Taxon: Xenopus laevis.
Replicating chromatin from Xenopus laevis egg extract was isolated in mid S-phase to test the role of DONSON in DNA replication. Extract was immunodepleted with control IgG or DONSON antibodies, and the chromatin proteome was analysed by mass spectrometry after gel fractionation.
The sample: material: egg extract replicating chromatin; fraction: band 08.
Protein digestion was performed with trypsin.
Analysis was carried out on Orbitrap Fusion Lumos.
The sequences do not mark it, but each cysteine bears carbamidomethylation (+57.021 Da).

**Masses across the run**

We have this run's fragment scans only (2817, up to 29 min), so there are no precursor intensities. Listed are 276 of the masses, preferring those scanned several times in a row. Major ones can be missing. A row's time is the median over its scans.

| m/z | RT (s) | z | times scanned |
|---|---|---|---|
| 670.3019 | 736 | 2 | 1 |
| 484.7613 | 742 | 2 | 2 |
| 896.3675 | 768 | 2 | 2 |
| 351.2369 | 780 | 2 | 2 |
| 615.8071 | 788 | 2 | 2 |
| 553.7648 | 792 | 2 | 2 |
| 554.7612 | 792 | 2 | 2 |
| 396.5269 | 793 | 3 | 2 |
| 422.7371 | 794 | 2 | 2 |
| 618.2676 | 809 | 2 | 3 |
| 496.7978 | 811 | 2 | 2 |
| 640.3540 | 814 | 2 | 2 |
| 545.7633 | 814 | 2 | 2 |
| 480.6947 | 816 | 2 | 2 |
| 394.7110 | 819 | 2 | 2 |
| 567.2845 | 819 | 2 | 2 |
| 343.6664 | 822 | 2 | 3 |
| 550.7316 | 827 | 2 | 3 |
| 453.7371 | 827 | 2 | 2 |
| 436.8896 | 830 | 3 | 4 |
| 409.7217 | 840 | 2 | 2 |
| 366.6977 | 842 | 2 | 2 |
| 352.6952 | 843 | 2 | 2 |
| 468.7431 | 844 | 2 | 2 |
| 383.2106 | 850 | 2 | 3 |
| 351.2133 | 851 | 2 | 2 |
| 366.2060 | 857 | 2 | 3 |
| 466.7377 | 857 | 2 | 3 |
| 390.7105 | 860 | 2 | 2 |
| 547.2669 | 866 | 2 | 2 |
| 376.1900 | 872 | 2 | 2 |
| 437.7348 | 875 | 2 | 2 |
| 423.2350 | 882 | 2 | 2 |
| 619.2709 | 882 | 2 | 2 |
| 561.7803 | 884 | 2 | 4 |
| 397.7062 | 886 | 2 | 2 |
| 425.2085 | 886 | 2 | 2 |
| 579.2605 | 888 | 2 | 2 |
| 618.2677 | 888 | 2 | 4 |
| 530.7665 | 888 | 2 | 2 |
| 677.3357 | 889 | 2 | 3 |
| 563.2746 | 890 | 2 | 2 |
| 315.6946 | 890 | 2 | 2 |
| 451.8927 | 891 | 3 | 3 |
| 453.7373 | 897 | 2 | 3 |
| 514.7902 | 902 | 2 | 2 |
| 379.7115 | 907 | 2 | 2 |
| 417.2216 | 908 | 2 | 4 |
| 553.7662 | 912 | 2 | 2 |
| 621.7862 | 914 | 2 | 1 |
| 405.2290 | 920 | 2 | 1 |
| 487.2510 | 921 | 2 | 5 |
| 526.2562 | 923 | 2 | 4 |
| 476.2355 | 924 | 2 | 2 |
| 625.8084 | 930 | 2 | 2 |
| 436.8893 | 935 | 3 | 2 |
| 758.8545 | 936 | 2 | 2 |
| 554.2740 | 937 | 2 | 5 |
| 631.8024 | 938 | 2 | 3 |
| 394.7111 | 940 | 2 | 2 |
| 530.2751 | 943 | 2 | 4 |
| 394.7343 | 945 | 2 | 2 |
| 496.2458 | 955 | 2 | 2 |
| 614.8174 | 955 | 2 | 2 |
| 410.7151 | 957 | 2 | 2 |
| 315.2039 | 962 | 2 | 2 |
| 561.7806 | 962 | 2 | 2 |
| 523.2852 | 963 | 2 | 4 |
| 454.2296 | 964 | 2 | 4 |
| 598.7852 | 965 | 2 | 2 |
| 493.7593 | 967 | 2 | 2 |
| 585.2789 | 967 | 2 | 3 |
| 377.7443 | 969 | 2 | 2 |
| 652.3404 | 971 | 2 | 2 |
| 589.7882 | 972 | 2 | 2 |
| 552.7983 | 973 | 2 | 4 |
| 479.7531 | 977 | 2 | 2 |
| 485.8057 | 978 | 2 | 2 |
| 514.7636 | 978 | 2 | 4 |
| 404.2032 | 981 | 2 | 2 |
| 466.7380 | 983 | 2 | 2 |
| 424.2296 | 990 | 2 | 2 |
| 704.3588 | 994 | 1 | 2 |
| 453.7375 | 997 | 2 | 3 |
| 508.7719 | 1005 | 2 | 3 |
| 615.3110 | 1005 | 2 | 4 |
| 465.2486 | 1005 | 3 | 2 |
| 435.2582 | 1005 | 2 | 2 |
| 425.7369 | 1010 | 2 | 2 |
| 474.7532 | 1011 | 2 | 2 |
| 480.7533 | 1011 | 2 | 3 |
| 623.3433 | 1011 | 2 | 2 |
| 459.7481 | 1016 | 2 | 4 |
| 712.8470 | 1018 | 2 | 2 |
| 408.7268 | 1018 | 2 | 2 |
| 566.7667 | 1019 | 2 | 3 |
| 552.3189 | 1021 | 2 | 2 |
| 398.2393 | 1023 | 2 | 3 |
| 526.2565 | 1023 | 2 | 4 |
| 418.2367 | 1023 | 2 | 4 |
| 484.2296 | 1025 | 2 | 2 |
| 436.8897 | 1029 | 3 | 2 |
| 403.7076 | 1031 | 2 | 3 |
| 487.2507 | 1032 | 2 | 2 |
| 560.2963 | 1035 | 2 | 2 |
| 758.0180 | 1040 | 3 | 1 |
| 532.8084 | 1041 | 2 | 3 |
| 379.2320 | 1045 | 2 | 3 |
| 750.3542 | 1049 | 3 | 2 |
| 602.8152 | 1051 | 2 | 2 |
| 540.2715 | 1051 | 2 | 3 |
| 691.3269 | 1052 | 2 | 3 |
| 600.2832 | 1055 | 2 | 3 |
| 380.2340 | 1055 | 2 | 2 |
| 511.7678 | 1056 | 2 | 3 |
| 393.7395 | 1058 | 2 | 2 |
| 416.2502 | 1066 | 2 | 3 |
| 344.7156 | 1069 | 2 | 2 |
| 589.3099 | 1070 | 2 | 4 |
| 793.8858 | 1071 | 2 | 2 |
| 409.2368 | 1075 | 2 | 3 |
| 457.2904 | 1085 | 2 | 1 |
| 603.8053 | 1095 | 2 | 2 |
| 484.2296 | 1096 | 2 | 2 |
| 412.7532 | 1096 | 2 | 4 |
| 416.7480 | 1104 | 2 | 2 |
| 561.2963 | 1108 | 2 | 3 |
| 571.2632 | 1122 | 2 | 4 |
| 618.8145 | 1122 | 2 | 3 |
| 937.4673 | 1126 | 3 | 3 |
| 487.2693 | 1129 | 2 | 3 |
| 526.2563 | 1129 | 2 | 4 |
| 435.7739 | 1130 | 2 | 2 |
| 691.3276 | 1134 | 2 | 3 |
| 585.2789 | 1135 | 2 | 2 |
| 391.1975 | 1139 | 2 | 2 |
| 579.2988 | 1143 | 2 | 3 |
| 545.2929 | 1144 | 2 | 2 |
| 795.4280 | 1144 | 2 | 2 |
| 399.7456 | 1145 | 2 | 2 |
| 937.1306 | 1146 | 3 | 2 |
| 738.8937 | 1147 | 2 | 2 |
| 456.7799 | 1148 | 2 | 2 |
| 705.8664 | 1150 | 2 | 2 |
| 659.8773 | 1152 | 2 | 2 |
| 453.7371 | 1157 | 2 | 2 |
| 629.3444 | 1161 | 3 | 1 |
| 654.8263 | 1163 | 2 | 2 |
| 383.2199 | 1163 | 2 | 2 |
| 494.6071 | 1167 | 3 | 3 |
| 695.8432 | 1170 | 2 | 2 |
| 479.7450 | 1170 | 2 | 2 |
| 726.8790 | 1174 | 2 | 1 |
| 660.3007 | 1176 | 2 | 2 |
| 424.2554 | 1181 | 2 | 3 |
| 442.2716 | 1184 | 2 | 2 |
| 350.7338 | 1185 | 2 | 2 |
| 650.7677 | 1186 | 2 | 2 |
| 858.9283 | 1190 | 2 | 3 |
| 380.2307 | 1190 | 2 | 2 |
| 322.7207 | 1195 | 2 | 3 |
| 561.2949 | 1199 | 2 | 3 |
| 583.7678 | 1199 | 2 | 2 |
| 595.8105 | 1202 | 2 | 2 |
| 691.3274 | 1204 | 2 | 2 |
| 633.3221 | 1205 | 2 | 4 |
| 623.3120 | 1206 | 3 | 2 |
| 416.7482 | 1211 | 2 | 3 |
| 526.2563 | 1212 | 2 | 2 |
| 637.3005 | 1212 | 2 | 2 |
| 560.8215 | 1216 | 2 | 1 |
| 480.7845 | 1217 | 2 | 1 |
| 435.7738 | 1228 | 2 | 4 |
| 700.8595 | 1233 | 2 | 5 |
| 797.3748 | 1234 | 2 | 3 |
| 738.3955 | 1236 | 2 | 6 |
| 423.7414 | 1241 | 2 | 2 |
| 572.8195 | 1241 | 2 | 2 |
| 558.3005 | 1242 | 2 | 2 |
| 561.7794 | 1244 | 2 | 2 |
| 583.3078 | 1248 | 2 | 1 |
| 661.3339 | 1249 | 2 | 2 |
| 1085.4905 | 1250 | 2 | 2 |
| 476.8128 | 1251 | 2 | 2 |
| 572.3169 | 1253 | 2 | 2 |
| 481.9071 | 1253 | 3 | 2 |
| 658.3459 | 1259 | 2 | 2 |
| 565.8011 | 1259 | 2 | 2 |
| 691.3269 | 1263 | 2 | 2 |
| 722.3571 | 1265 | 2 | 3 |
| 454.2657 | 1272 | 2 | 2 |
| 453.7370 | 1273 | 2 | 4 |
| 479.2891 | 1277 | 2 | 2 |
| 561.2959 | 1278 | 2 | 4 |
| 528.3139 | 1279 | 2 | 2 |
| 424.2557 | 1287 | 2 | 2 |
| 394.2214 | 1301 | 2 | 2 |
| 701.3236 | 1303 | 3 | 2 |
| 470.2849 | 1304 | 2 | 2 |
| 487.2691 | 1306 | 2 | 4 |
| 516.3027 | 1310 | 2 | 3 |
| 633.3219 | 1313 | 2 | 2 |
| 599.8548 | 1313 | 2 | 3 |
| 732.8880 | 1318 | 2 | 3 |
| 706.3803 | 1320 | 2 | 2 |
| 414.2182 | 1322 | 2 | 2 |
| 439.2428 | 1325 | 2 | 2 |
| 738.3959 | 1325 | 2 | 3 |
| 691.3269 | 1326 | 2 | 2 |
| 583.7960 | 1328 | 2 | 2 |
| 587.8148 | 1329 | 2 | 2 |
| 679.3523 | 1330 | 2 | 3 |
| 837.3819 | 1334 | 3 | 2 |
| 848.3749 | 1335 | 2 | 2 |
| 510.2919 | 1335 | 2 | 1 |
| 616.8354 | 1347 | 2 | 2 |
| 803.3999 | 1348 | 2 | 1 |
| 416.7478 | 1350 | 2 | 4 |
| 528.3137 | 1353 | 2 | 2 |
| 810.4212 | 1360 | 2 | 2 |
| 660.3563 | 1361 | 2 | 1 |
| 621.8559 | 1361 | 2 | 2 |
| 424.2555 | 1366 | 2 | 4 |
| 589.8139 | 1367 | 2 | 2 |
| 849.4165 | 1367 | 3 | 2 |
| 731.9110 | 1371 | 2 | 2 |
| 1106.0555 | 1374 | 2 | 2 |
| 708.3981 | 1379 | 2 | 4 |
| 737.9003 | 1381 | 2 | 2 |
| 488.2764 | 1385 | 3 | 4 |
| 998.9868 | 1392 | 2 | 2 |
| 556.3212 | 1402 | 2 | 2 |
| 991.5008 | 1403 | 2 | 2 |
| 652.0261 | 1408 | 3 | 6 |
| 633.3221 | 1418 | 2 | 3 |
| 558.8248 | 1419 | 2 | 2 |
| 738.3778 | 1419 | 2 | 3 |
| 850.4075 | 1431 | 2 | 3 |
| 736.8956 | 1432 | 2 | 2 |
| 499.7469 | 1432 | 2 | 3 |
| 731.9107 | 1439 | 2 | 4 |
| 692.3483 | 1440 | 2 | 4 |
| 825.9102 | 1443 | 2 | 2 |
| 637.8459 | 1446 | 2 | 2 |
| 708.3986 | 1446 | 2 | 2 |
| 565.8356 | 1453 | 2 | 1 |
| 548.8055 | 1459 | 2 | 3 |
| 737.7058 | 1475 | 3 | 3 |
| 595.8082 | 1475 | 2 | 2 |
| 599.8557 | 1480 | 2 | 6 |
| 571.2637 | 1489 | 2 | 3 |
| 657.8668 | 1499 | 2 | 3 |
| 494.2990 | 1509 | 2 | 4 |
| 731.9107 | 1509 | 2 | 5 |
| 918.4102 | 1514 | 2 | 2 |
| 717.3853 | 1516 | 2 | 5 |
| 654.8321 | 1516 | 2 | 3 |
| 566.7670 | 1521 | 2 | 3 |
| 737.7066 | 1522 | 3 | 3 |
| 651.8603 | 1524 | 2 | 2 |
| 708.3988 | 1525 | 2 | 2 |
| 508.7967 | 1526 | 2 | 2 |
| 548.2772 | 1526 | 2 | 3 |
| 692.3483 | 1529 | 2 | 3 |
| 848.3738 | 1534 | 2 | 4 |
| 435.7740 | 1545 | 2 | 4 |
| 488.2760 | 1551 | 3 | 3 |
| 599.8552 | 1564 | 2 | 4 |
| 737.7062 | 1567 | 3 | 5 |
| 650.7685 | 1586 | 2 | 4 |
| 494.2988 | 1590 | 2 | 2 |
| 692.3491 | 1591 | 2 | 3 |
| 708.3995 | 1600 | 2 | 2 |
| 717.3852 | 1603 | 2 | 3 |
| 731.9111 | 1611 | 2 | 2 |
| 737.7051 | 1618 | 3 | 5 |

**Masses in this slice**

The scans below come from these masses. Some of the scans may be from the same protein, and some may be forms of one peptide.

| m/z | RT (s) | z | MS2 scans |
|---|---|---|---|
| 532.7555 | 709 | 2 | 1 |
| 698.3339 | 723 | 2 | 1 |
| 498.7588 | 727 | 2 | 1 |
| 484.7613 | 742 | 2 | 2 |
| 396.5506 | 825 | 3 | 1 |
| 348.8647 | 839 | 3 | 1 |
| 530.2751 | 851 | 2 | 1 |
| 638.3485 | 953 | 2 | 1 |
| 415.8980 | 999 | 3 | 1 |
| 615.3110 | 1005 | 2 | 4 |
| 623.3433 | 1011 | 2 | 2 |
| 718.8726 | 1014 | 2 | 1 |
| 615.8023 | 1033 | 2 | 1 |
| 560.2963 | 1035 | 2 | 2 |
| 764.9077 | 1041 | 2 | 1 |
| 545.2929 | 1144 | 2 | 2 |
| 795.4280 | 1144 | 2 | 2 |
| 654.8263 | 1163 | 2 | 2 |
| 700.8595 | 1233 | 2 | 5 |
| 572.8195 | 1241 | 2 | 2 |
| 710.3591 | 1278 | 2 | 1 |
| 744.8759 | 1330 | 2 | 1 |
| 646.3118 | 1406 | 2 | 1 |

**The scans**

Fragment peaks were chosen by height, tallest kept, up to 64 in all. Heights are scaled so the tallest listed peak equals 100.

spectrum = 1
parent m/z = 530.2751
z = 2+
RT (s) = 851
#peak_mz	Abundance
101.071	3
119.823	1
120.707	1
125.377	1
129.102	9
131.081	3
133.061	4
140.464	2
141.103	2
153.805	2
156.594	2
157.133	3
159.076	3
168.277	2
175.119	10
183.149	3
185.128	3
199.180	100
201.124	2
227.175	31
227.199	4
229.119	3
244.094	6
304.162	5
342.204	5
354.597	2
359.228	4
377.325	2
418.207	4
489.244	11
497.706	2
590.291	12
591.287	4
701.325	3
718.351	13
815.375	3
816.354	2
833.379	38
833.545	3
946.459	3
Ions assigned: 175.119 y1 +R; 304.162 y2 +E; 418.207 y3 +N; 489.244 y4 +A; 590.291 y5 +T; 718.351 y6 +Q; 833.379 y7 +D; 946.459 y8 +L; 227.175 b2 +LL; 342.204 b3 +D; 701.325 y6-NH3; 815.375 y7-H2O; 816.354 y7-NH3; 199.180 a2; 201.124 LD-CO internal; 229.119 LD internal; 244.094 DQ internal; 101.071 immonium Q
Shortlist:
  LLDQTANER (99%)
Source protein: Lamin-B3 (lmnb3.L, P10999)

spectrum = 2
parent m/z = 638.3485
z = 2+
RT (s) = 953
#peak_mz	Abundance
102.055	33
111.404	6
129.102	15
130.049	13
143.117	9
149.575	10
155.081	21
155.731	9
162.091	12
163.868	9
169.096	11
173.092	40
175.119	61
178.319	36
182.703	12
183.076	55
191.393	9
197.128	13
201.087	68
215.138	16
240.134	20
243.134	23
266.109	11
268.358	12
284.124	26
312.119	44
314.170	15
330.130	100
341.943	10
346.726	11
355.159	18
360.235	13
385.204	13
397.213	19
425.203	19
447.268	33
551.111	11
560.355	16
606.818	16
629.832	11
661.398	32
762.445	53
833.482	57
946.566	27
Ions assigned: 175.119 y1 +R; 360.235 y3 +GK; 447.268 y4 +S; 560.355 y5 +L; 661.398 y6 +T; 762.445 y7 +T; 833.482 y8 +A; 946.566 y9 +L; 201.087 b2 +EA; 330.130 b3 +E; 183.076 b2-H2O; 312.119 b3-H2O; 425.203 b4-H2O; 102.055 a1; 173.092 a2; 629.832 prec-NH3++; 197.128 TL-H2O internal; 215.138 TL internal; 243.134 EL internal; 314.170 AEL internal
Shortlist:
  EAELATTLSGKR (99%)
Source protein: a variant or close relative of Lamin-B3 (lmnb3.L, P10999)

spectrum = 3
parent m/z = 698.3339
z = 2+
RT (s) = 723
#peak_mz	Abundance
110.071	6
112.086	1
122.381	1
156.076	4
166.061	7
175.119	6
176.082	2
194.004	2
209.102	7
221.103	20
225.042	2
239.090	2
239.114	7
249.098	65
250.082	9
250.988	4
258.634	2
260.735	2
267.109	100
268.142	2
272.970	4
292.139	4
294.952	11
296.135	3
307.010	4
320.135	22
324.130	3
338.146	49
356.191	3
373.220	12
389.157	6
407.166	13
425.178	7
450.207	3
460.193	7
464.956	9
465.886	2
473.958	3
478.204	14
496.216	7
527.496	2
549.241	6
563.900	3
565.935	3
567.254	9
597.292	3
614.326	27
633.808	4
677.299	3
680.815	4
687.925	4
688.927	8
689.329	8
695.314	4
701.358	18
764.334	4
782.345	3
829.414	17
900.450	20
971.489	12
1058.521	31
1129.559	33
Ions assigned: 175.119 y1 +R; 373.220 y3 +PT; 614.326 y6 +PGS; 701.358 y7 +S; 829.414 y8 +Q; 900.450 y9 +A; 971.489 y10 +A; 1058.521 y11 +S; 1129.559 y12 +A; 633.808 y13++ +H; 267.109 b2 +EH; 338.146 b3 +A; 425.178 b4 +S; 496.216 b5 +A; 567.254 b6 +A; 695.314 b7 +Q; 782.345 b8 +S; 356.191 y3-NH3; 249.098 b2-H2O; 320.135 b3-H2O; 407.166 b4-H2O; 478.204 b5-H2O; 549.241 b6-H2O; 677.299 b7-H2O; 764.334 b8-H2O; 239.114 a2; 689.329 prec-H2O++; 209.102 HA internal; 296.135 HAS internal; 110.071 immonium H; 112.086 immonium R-NH3
Shortlist:
  EHASAAQSPGSPTR (99%)
Source protein: Lamin-B3 (lmnb3.L, P10999)

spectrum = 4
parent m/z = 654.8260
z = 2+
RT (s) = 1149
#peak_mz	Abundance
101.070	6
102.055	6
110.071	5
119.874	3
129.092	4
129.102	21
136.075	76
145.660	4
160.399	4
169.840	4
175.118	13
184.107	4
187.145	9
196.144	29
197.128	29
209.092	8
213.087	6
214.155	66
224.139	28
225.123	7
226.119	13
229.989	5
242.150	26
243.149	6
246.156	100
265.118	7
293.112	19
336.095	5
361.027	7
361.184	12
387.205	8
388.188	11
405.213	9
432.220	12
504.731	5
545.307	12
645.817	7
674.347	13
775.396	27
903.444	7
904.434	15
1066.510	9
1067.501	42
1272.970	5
Ions assigned: 175.118 y1 +R; 246.156 y2 +A; 361.184 y3 +D; 432.220 y4 +A; 545.307 y5 +L; 674.347 y6 +E; 775.396 y7 +T; 904.434 y8 +E; 1067.501 y9 +Y; 242.150 b2 +QL; 405.213 b3 +Y; 224.139 b2-H2O; 225.123 b2-NH3; 387.205 b3-H2O; 388.188 b3-NH3; 101.070 a1; 214.155 a2; 645.817 prec-H2O++; 265.118 YE-CO internal; 293.112 YE internal; 102.055 immonium E; 136.075 immonium Y
Shortlist:
  QLYETELADAR (99%)
Source protein: Lamin-B3 (lmnb3.L, P10999)

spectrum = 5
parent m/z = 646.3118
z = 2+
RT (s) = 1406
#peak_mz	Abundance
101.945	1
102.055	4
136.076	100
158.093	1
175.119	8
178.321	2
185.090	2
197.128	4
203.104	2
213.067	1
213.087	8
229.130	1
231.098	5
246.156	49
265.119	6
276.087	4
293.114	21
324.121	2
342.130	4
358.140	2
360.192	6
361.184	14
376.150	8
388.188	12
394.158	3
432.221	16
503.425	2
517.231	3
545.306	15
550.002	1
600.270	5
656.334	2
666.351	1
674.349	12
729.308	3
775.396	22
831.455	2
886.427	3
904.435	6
Relative to scan 4, this peptide measures about 17.03 Da lighter. Shared peaks include scan 4's y1, y2, y3, y4, y5, y6, y7 and y8. Moved by the same mass: scan 4's b3 to 388.188.
Ions assigned: 175.119 y1 +R; 246.156 y2 +A; 361.184 y3 +D; 432.221 y4 +A; 545.306 y5 +L; 674.349 y6 +E; 775.396 y7 +T; 904.435 y8 +E; 388.188 b3 +[-17.0265]-QLY; 517.231 b4 +E; 158.093 y1-NH3; 229.130 y2-NH3; 656.334 y6-H2O; 886.427 y8-H2O; 600.270 b5-H2O; 729.308 b6-H2O; 197.128 a2; 360.192 a3; 203.104 ET-CO internal; 213.087 ET-H2O internal; 231.098 ET internal; 265.119 YE-CO internal; 293.114 YE internal; 102.055 immonium E; 136.076 immonium Y
Shortlist:
  [-17.0265]-QLYETELADAR (99%)
Source protein: Lamin-B3 (lmnb3.L, P10999)

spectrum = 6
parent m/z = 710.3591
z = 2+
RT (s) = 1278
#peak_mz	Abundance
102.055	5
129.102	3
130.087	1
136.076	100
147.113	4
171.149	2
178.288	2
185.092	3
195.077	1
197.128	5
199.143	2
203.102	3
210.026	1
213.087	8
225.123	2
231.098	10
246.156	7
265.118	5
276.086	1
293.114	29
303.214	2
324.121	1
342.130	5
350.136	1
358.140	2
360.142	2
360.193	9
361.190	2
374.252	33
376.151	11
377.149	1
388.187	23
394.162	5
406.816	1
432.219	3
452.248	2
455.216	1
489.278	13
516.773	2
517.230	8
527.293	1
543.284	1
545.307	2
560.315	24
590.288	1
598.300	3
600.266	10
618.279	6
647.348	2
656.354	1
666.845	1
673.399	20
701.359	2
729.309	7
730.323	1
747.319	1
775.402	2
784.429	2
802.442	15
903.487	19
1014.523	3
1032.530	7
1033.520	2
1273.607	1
Relative to scan 5, this peptide measures about 128.09 Da heavier. Recurring here: scan 5's b3 and b4. Shifted by that mass: scan 5's y1 to 303.214 (y2 here), y2 to 374.252 (y3 here), y3 to 489.278 (y4 here), y4 to 560.315 (y5 here), y5 to 673.399 (y6 here).
Ions assigned: 147.113 y1 +K; 303.214 y2 +R; 374.252 y3 +A; 489.278 y4 +D; 560.315 y5 +A; 673.399 y6 +L; 802.442 y7 +E; 903.487 y8 +T; 452.248 y8++; 1032.530 y9 +E; 516.773 y9++; 598.300 y10++ +Y; 225.123 b2 +[-17.0265]-QL; 388.187 b3 +Y; 517.230 b4 +E; 618.279 b5 +T; 747.319 b6 +E; 1273.607 b11; 129.102 y1-H2O; 130.087 y1-NH3; 543.284 y5-NH3; 784.429 y7-H2O; 1014.523 y9-H2O; 600.266 b5-H2O; 729.309 b6-H2O; 197.128 a2; 360.193 a3; 701.359 prec-H2O++; 203.102 ET-CO internal; 213.087 ET-H2O internal; 231.098 ET internal; 265.118 YE-CO internal; 293.114 YE internal; 342.130 ETE-H2O internal; 360.142 ETE internal; 376.151 YET-H2O internal; 394.162 YET internal; 102.055 immonium E; 136.076 immonium Y
Shortlist:
  [-17.0265]-QLYETELADARK (99%)
Source protein: Lamin-B3 (lmnb3.L, P10999)

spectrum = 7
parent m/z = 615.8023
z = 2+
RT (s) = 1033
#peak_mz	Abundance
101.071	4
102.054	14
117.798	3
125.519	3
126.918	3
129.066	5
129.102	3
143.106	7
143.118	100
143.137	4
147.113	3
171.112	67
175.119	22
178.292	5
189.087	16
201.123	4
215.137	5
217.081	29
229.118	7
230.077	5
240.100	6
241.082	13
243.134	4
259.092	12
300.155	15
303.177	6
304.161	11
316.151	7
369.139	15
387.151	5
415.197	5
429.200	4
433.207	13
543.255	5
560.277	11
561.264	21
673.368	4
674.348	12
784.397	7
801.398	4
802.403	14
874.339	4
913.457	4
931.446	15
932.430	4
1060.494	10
Ions assigned: 175.119 y1 +R; 304.161 y2 +Q[+0.9840]; 433.207 y3 +E; 561.264 y4 +Q; 674.348 y5 +L; 802.403 y6 +Q; 931.446 y7 +E; 1060.494 y8 +E; 171.112 b2 +GL; 300.155 b3 +E; 429.200 b4 +E; 415.197 y3-H2O; 543.255 y4-H2O; 784.397 y6-H2O; 143.118 a2; 215.137 LE-CO internal; 241.082 EE-H2O internal; 243.134 LE internal; 259.092 EE internal; 369.139 EEQ-H2O internal; 387.151 EEQ internal; 101.071 immonium Q; 102.054 immonium E
Shortlist:
  GLEEQLQEQ[+0.9840]R (85%)
  GLEEQLQ[+0.9840]EQR (5%)
The peaks do not settle the modification site.
Source protein: Lamin-B3 (lmnb3.L, P10999)

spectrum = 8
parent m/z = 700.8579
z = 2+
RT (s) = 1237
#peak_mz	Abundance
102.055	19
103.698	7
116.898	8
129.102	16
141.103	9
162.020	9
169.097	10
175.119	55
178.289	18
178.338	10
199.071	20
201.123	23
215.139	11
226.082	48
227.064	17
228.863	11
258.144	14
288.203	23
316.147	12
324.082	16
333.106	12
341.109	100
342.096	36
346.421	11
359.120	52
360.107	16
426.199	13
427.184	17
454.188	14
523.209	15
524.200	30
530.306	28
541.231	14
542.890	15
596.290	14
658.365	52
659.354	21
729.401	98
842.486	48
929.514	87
Ions assigned: 175.119 y1 +R; 288.203 y2 +L; 530.306 y4 +NQ; 658.365 y5 +Q; 729.401 y6 +A; 842.486 y7 +L; 929.514 y8 +S; 359.120 b3 +END; 226.082 b2-H2O; 227.064 b2-NH3; 341.109 b3-H2O; 342.096 b3-NH3; 454.188 b4-H2O; 541.231 b5-H2O; 102.055 a1; 201.123 LS internal
Shortlist:
  ENDLSLAQNQLR (99%)
Source protein: Lamin-B3 (lmnb3.L, P10999)

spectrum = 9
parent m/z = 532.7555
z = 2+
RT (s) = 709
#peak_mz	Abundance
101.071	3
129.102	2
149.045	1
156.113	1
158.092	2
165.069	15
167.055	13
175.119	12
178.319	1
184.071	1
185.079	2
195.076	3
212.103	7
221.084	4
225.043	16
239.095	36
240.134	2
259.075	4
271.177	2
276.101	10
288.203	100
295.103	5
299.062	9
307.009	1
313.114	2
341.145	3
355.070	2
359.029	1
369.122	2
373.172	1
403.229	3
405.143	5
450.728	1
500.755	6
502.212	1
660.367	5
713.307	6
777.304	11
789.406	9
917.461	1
Ions assigned: 175.119 y1 +R; 288.203 y2 +L; 403.229 y3 +D; 660.367 y5 +KE; 789.406 y6 +E; 917.461 y7 +Q; 276.101 b2 +M[+15.9949]Q; 405.143 b3 +E; 777.304 b6 +KED; 158.092 y1-NH3; 271.177 y2-NH3; 450.728 y7-NH3++; 212.103 b2-CH4SO; 259.075 b2-NH3; 341.145 b3-CH4SO; 713.307 b6-CH4SO; 500.755 prec-CH4SO++; 373.172 KED internal; 502.212 EKED internal; 101.071 immonium Q
Shortlist:
  M[+15.9949]QEKEDLR (99%)
Source protein: Lamin-B3 (lmnb3.L, P10999)

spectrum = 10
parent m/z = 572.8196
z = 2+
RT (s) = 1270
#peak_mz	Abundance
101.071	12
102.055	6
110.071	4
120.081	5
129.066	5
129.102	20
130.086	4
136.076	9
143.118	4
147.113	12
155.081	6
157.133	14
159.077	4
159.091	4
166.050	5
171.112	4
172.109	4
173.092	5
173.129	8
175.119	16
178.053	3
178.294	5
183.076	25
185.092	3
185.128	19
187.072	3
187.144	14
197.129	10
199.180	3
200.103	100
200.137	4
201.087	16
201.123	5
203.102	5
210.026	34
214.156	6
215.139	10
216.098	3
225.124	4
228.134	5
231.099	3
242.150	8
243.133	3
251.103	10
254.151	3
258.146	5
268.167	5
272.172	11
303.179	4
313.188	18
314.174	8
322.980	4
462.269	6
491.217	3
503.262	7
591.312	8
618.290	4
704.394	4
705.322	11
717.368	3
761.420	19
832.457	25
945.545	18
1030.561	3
Ions assigned: 175.119 y1 +R; 462.269 y4 +SSL; 591.312 y5 +E; 704.394 y6 +L; 761.420 y7 +G; 832.457 y8 +A; 945.545 y9 +I; 200.103 b2 +AQ; 313.188 b3 +I; 183.076 b2-NH3; 172.109 a2; 242.150 IAG internal; 101.071 immonium Q; 102.055 immonium E
Shortlist:
  AQIAGLESSLR (99%)
Source protein: Lamin-B3 (lmnb3.L, P10999)

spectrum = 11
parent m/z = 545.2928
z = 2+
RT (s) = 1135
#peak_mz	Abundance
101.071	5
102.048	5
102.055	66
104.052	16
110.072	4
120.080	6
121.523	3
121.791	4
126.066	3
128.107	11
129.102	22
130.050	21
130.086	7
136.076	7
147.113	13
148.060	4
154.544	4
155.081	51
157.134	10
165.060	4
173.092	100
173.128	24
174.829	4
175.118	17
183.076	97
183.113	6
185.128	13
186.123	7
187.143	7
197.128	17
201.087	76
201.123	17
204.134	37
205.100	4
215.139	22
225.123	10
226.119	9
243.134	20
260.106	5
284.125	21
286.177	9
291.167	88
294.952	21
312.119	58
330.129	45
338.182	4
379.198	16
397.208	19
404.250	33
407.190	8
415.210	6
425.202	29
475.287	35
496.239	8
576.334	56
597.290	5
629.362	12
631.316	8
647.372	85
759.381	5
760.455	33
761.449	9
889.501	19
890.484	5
Ions assigned: 147.113 y1 +K; 204.134 y2 +G; 291.167 y3 +S; 404.250 y4 +L; 475.287 y5 +A; 576.334 y6 +T; 647.372 y7 +A; 760.455 y8 +L; 889.501 y9 +E; 201.087 b2 +EA; 330.129 b3 +E; 129.102 y1-H2O; 130.086 y1-NH3; 186.123 y2-H2O; 629.362 y7-H2O; 183.076 b2-H2O; 312.119 b3-H2O; 425.202 b4-H2O; 496.239 b5-H2O; 597.290 b6-H2O; 102.055 a1; 173.092 a2; 157.134 LA-CO internal; 173.128 LS-CO internal; 183.113 LS-H2O internal; 185.128 LA internal; 201.123 LS internal; 215.139 EL-CO internal; 225.123 EL-H2O internal; 243.134 EL internal; 286.177 LAT internal
Shortlist:
  EAELATALSGK (99%)
Source protein: Lamin-B3 (lmnb3.L, P10999)

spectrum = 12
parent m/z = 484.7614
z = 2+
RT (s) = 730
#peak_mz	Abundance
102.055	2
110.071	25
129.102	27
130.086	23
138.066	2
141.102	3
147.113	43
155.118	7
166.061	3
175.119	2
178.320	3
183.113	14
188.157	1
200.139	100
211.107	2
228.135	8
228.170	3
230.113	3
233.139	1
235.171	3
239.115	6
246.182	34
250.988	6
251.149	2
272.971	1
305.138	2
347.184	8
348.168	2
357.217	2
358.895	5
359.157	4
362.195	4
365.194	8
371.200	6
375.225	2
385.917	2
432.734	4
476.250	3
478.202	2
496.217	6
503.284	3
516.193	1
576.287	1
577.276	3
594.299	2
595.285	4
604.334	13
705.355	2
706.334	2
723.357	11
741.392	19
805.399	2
Ions assigned: 147.113 y1 +K; 246.182 y2 +V; 375.225 y3 +E; 503.284 y4 +Q; 604.334 y5 +T; 741.392 y6 +H; 371.200 y6++; 228.135 b2 +NI; 365.194 b3 +H; 594.299 b5 +TQ; 129.102 y1-H2O; 130.086 y1-NH3; 228.170 y2-H2O; 357.217 y3-H2O; 362.195 y6-H2O++; 211.107 b2-NH3; 347.184 b3-H2O; 348.168 b3-NH3; 576.287 b5-H2O; 577.276 b5-NH3; 200.139 a2; 476.250 prec-NH3++; 230.113 TQ internal; 239.115 HT internal; 251.149 IH internal; 359.157 TQE internal; 496.217 HTQE internal; 102.055 immonium E; 110.071 immonium H
Shortlist:
  NIHTQEVK (99%)
Source protein: Lamin-B3 (lmnb3.L, P10999)

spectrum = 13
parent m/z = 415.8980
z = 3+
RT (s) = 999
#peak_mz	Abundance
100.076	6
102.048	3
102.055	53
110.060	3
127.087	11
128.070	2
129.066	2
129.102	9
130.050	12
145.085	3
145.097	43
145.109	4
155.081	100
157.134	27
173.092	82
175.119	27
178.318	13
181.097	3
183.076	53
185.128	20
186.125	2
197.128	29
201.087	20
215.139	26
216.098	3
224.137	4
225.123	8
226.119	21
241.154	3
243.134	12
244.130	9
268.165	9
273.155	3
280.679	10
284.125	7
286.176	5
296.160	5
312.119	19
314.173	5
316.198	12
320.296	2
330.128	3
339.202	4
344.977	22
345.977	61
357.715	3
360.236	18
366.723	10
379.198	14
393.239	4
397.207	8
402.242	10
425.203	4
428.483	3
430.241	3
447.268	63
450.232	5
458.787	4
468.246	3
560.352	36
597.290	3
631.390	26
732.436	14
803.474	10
Compared with scan 11, this peptide measures about 156.10 Da heavier. Shared peaks include scan 11's b2 and b3. Moved by the same mass: that scan's y2 to 360.236 (y3 here), y3 to 447.268 (y4 here), y4 to 560.352 (y5 here), y5 to 631.390 (y6 here), y6 to 732.436 (y7 here).
Ions assigned: 175.119 y1 +R; 360.236 y3 +GK; 447.268 y4 +S; 224.137 y4++; 560.352 y5 +L; 280.679 y5++; 631.390 y6 +A; 316.198 y6++; 732.436 y7 +T; 366.723 y7++; 803.474 y8 +A; 402.242 y8++; 458.787 y9++ +L; 201.087 b2 +EA; 330.128 b3 +E; 430.241 y4-NH3; 357.715 y7-H2O++; 393.239 y8-H2O++; 183.076 b2-H2O; 312.119 b3-H2O; 425.203 b4-H2O; 597.290 b6-H2O; 102.055 a1; 173.092 a2; 157.134 LA-CO internal; 185.128 LA internal; 186.125 GK internal; 215.139 EL-CO internal; 225.123 EL-H2O internal; 226.119 ATA-H2O internal; 243.134 EL internal; 244.130 ATA internal; 268.165 LAT-H2O internal; 273.155 SGK internal; 286.176 LAT internal; 296.160 AEL-H2O internal; 314.173 AEL internal
Shortlist:
  EAELATALSGKR (99%)
Source protein: Lamin-B3 (lmnb3.L, P10999)

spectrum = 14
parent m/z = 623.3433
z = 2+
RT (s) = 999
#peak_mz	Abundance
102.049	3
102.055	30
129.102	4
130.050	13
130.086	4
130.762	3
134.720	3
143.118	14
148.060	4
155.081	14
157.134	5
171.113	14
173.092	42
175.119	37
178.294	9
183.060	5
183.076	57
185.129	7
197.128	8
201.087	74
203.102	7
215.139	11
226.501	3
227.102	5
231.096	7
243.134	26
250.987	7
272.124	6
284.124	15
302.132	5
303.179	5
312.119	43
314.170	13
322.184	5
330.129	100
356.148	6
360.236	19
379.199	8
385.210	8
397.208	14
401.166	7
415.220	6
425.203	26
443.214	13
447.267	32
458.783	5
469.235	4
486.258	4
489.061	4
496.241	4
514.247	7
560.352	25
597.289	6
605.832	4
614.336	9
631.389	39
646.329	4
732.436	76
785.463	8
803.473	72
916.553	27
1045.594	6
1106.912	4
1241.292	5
Same neutral mass as scan 13, in a different charge state and at about the same time. Shared peaks include scan 13's y1, y3, y4, y5, y6, y7, y8 and y9++.
Ions assigned: 175.119 y1 +R; 360.236 y3 +GK; 447.267 y4 +S; 560.352 y5 +L; 631.389 y6 +A; 732.436 y7 +T; 803.473 y8 +A; 916.553 y9 +L; 458.783 y9++; 1045.594 y10 +E; 201.087 b2 +EA; 330.129 b3 +E; 443.214 b4 +L; 514.247 b5 +A; 785.463 y8-H2O; 183.076 b2-H2O; 312.119 b3-H2O; 425.203 b4-H2O; 496.241 b5-H2O; 597.289 b6-H2O; 102.055 a1; 173.092 a2; 302.132 a3; 415.220 a4; 486.258 a5; 614.336 prec-H2O++; 157.134 LA-CO internal; 185.129 LA internal; 215.139 EL-CO internal; 243.134 EL internal; 314.170 AEL internal; 385.210 AELA internal
Shortlist:
  EAELATALSGKR (99%)
Source protein: Lamin-B3 (lmnb3.L, P10999)

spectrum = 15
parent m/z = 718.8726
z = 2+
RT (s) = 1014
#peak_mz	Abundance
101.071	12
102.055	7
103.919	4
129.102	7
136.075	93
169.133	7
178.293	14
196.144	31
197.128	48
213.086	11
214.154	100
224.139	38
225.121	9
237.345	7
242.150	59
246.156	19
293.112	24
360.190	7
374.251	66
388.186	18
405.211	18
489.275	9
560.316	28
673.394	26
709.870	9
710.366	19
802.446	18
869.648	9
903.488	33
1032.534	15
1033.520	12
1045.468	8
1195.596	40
Compared with scan 6, the neutral mass is about 17.03 Da heavier. Recurring here: scan 6's y3, y4, y5, y6, y7, y8 and y9. Moved by the same mass: scan 6's b2 to 242.150, b3 to 405.211.
Ions assigned: 374.251 y3 +ARK; 489.275 y4 +D; 560.316 y5 +A; 673.394 y6 +L; 802.446 y7 +E; 903.488 y8 +T; 1032.534 y9 +E; 1195.596 y10 +Y; 242.150 b2 +QL; 405.211 b3 +Y; 129.102 y1-H2O; 224.139 b2-H2O; 225.121 b2-NH3; 388.186 b3-NH3; 1045.468 b9-H2O; 101.071 a1; 214.154 a2; 709.870 prec-H2O++; 710.366 prec-NH3++; 293.112 YE internal; 102.055 immonium E; 136.075 immonium Y
Shortlist:
  QLYETELADARK (99%)
Source protein: Lamin-B3 (lmnb3.L, P10999)

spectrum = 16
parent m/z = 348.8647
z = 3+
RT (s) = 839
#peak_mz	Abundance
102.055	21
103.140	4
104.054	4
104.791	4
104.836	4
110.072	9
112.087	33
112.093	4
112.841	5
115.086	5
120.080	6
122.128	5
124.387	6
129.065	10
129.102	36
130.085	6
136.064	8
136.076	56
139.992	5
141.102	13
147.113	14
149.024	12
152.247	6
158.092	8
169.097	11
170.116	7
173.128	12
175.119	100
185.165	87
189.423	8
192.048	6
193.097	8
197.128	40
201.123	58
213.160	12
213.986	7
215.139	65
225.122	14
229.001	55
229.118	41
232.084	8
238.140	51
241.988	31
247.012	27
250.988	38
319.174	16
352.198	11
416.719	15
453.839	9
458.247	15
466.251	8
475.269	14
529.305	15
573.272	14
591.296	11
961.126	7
Ions assigned: 175.119 y1 +R; 475.269 y4 +SGR; 238.140 y4++; 352.198 y6++ +ID; 416.719 y7++ +E; 466.251 y8++ +V; 213.160 b2 +IV; 158.092 y1-NH3; 458.247 y4-NH3; 573.272 y5-NH3; 185.165 a2; 102.055 immonium E; 112.087 immonium R-NH3
Shortlist:
  IVEIDSGRR (90%)
Source protein: Lamin-B3 (lmnb3.L, P10999)

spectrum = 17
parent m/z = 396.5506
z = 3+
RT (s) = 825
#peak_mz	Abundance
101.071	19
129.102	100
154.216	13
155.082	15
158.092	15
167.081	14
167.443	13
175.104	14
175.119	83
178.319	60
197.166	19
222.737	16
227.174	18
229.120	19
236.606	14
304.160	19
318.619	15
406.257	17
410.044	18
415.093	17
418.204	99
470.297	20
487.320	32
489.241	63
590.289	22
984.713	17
Compared with scan 1, the neutral mass is about 128.09 Da heavier. Shared peaks include scan 1's y1, y2, y3, y4 and y5. Shifted by that mass: that scan's b3 to 470.297 (b4 here).
Ions assigned: 175.119 y1 +R; 304.160 y2 +E; 418.204 y3 +N; 489.241 y4 +A; 590.289 y5 +T; 470.297 b4; 158.092 y1-NH3; 227.174 LL internal; 229.120 LD internal; 101.071 immonium Q
Shortlist:
  KLLDQTANER (99%)
Source protein: Lamin-B3 (lmnb3.L, P10999)

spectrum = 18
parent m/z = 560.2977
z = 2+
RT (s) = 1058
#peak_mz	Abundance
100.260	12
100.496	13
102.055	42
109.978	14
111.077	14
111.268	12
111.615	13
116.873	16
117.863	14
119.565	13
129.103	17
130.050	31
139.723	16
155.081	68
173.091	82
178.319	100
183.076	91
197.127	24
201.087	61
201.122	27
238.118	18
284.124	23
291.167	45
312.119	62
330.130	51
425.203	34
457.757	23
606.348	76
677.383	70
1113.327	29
Relative to scan 2, this peptide measures about 156.10 Da lighter. The peaks in common include that scan's b2 and b3. Moved by the same mass: scan 2's y4 to 291.167 (y3 here), y7 to 606.348 (y6 here), y8 to 677.383 (y7 here).
Ions assigned: 291.167 y3 +SGK; 606.348 y6 +TTL; 677.383 y7 +A; 201.087 b2 +EA; 330.130 b3 +E; 129.103 y1-H2O; 183.076 b2-H2O; 312.119 b3-H2O; 425.203 b4-H2O; 102.055 a1; 173.091 a2; 201.122 LS internal
Shortlist:
  EAELATTLSGK (99%)
Source protein: a variant or close relative of Lamin-B3 (lmnb3.L, P10999)

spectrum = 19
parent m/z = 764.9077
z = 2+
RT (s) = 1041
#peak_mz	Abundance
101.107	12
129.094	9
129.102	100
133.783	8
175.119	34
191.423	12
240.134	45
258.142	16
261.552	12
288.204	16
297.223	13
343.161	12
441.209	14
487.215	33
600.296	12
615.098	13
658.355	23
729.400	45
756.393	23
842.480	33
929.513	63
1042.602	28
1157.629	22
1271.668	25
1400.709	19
Compared with scan 8, this peptide measures about 128.10 Da heavier. Shared peaks include that scan's y1, y2, y5, y6, y7 and y8. Shifted by that mass: that scan's b3 to 487.215 (b4 here).
Ions assigned: 175.119 y1 +R; 288.204 y2 +L; 658.355 y5 +QNQ; 729.400 y6 +A; 842.480 y7 +L; 929.513 y8 +S; 1042.602 y9 +L; 1157.629 y10 +D; 1271.668 y11 +N; 1400.709 y12 +E; 258.142 b2 +KE; 487.215 b4 +ND; 600.296 b5 +L; 240.134 b2-H2O; 101.107 a1; 756.393 prec-NH3++; 343.161 NDL internal
Shortlist:
  KENDLSLAQNQLR (99%)
Source protein: Lamin-B3 (lmnb3.L, P10999)

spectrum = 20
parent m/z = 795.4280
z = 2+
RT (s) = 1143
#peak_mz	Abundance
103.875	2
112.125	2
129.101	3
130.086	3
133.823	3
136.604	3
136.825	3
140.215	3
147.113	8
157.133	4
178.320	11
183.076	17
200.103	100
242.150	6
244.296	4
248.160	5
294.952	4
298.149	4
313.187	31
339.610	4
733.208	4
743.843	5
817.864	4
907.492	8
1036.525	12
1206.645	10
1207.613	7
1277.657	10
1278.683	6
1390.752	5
Compared with scan 10, this peptide measures about 445.22 Da heavier. Shared peaks include scan 10's b2 and b3. Shifted by that mass: that scan's y4 to 907.492 (y8 here), y5 to 1036.525 (y9 here), y8 to 1277.657 (y12 here), y9 to 1390.752 (y13 here).
Ions assigned: 147.113 y1 +K; 248.160 y2 +T; 907.492 y8; 1036.525 y9 +E; 1277.657 y12 +AGL; 1390.752 y13 +I; 200.103 b2 +AQ; 313.187 b3 +I; 129.101 y1-H2O; 130.086 y1-NH3; 183.076 b2-NH3; 242.150 QI internal
Shortlist:
  AQIAGLESSLRDTTK (99%)
Source protein: Lamin-B3 (lmnb3.L, P10999)

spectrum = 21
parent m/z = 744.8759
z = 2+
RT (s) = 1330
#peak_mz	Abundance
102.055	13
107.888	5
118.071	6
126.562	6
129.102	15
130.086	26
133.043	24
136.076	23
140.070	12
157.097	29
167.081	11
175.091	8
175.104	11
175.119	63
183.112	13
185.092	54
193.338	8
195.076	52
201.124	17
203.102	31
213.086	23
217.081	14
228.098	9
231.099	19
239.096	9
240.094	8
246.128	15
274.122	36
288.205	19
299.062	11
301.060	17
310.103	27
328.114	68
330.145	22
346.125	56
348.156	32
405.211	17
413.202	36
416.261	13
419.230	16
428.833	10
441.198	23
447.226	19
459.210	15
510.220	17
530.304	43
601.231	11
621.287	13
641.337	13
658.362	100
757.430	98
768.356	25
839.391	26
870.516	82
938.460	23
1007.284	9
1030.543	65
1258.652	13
Ions assigned: 175.119 y1 +R; 288.205 y2 +L; 416.261 y3 +Q; 530.304 y4 +N; 658.362 y5 +Q; 757.430 y6 +V; 870.516 y7 +L; 1030.543 y8 +C; 1258.652 y10 +DL; 231.099 b2 +ET; 346.125 b3 +D; 459.210 b4 +L; 641.337 y5-NH3; 213.086 b2-H2O; 328.114 b3-H2O; 441.198 b4-H2O; 601.231 b5-H2O; 102.055 a1; 203.102 a2; 217.081 TD internal; 246.128 LC-CO internal; 274.122 LC internal; 133.043 immonium C(cam)
Shortlist:
  ETDLCLVQNQLR (99%)
Source protein: a variant or close relative of Lamin-B3 (lmnb3.L, P10999)

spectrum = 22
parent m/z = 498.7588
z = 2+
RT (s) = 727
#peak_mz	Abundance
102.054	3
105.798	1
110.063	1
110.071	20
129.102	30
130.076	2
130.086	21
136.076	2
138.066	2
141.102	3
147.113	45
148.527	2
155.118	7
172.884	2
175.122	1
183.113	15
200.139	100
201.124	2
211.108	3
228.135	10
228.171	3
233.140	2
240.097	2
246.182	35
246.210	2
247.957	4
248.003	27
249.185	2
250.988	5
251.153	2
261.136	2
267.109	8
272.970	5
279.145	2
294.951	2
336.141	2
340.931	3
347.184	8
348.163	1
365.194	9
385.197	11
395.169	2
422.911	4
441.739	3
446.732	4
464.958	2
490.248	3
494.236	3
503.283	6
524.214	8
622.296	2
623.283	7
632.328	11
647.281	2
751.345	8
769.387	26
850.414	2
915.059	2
Ions assigned: 147.113 y1 +K; 246.182 y2 +V; 503.283 y4 +QE; 632.328 y5 +E; 769.387 y6 +H; 385.197 y6++; 441.739 y7++ +I; 228.135 b2 +NI; 365.194 b3 +H; 494.236 b4 +E; 622.296 b5 +Q; 751.345 b6 +E; 850.414 b7 +V; 129.102 y1-H2O; 130.086 y1-NH3; 228.171 y2-H2O; 211.108 b2-NH3; 347.184 b3-H2O; 348.163 b3-NH3; 200.139 a2; 490.248 prec-NH3++; 251.153 IH internal; 267.109 HE internal; 395.169 HEQ internal; 524.214 HEQE internal; 102.054 immonium E; 110.071 immonium H
Shortlist:
  NIHEQEVK (99%)
Source protein: a variant or close relative of Lamin-B3 (lmnb3.L, P10999)

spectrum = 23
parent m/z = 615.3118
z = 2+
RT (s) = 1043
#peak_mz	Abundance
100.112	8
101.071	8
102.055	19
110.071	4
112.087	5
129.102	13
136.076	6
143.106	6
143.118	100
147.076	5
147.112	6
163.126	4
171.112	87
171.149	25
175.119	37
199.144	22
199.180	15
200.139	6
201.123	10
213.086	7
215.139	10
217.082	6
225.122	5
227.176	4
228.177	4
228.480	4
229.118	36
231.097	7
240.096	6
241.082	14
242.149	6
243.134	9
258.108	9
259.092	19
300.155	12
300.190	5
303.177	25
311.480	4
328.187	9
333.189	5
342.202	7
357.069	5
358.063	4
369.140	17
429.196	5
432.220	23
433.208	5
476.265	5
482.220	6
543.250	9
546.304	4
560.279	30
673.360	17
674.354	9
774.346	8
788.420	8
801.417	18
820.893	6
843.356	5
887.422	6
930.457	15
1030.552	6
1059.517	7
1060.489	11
Compared with scan 7, this peptide measures about 0.98 Da lighter. The peaks in common include that scan's b2, b3, b4 and y1. Moved by the same mass: that scan's y2 to 303.177, y3 to 432.220, y4 to 560.279, y5 to 673.360, y6 to 801.417.
Ions assigned: 175.119 y1 +R; 303.177 y2 +Q; 432.220 y3 +E; 560.279 y4 +Q; 673.360 y5 +L; 801.417 y6 +Q; 930.457 y7 +E; 1059.517 y8 +E; 171.112 b2 +GL; 300.155 b3 +E; 429.196 b4 +E; 543.250 y4-NH3; 143.118 a2; 215.139 LE-CO internal; 225.122 LE-H2O internal; 231.097 EE-CO internal; 240.096 EQ-H2O internal; 241.082 EE-H2O internal; 242.149 QL internal; 243.134 LE internal; 258.108 EQ internal; 259.092 EE internal; 101.071 immonium Q; 102.055 immonium E; 112.087 immonium R-NH3
Shortlist:
  GLEEQLQEQR (99%)
Source protein: Lamin-B3 (lmnb3.L, P10999)

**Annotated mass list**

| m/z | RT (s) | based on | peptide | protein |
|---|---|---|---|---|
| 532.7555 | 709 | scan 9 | M[+15.9949]QEKEDLR | lmnb3.L |
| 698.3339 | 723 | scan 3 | EHASAAQSPGSPTR | lmnb3.L |
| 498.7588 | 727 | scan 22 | NIHEQEVK | a variant or close relative of lmnb3.L |
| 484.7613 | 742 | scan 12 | NIHTQEVK | lmnb3.L |
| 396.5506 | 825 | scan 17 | KLLDQTANER | lmnb3.L |
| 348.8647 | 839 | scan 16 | IVEIDSGRR | lmnb3.L |
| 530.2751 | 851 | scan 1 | LLDQTANER | lmnb3.L |
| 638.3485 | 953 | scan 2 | EAELATTLSGKR | a variant or close relative of lmnb3.L |
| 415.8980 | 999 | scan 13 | EAELATALSGKR | lmnb3.L |
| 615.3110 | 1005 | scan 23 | GLEEQLQEQR | lmnb3.L |
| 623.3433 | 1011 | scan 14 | EAELATALSGKR | lmnb3.L |
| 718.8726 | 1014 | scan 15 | QLYETELADARK | lmnb3.L |
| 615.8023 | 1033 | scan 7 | GLEEQLQEQ[+0.9840]R (site uncertain) | lmnb3.L |
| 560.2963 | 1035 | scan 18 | EAELATTLSGK | a variant or close relative of lmnb3.L |
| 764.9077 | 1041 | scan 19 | KENDLSLAQNQLR | lmnb3.L |
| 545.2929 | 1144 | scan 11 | EAELATALSGK | lmnb3.L |
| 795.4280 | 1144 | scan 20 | AQIAGLESSLRDTTK | lmnb3.L |
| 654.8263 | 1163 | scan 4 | QLYETELADAR | lmnb3.L |
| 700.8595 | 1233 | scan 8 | ENDLSLAQNQLR | lmnb3.L |
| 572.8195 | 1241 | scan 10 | AQIAGLESSLR | lmnb3.L |
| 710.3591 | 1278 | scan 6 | [-17.0265]-QLYETELADARK | lmnb3.L |
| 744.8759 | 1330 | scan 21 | ETDLCLVQNQLR | a variant or close relative of lmnb3.L |
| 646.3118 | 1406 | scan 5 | [-17.0265]-QLYETELADAR | lmnb3.L |

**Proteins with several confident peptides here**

- Scans 1, 2, 3, 4, 5, 6, 7, 8, 9, 10, 11, 12, 13, 14, 15, 16, 17, 18, 19, 20, 21, 22 and 23: 19 peptides of Lamin-B3 (lmnb3.L, P10999) or of its close relatives.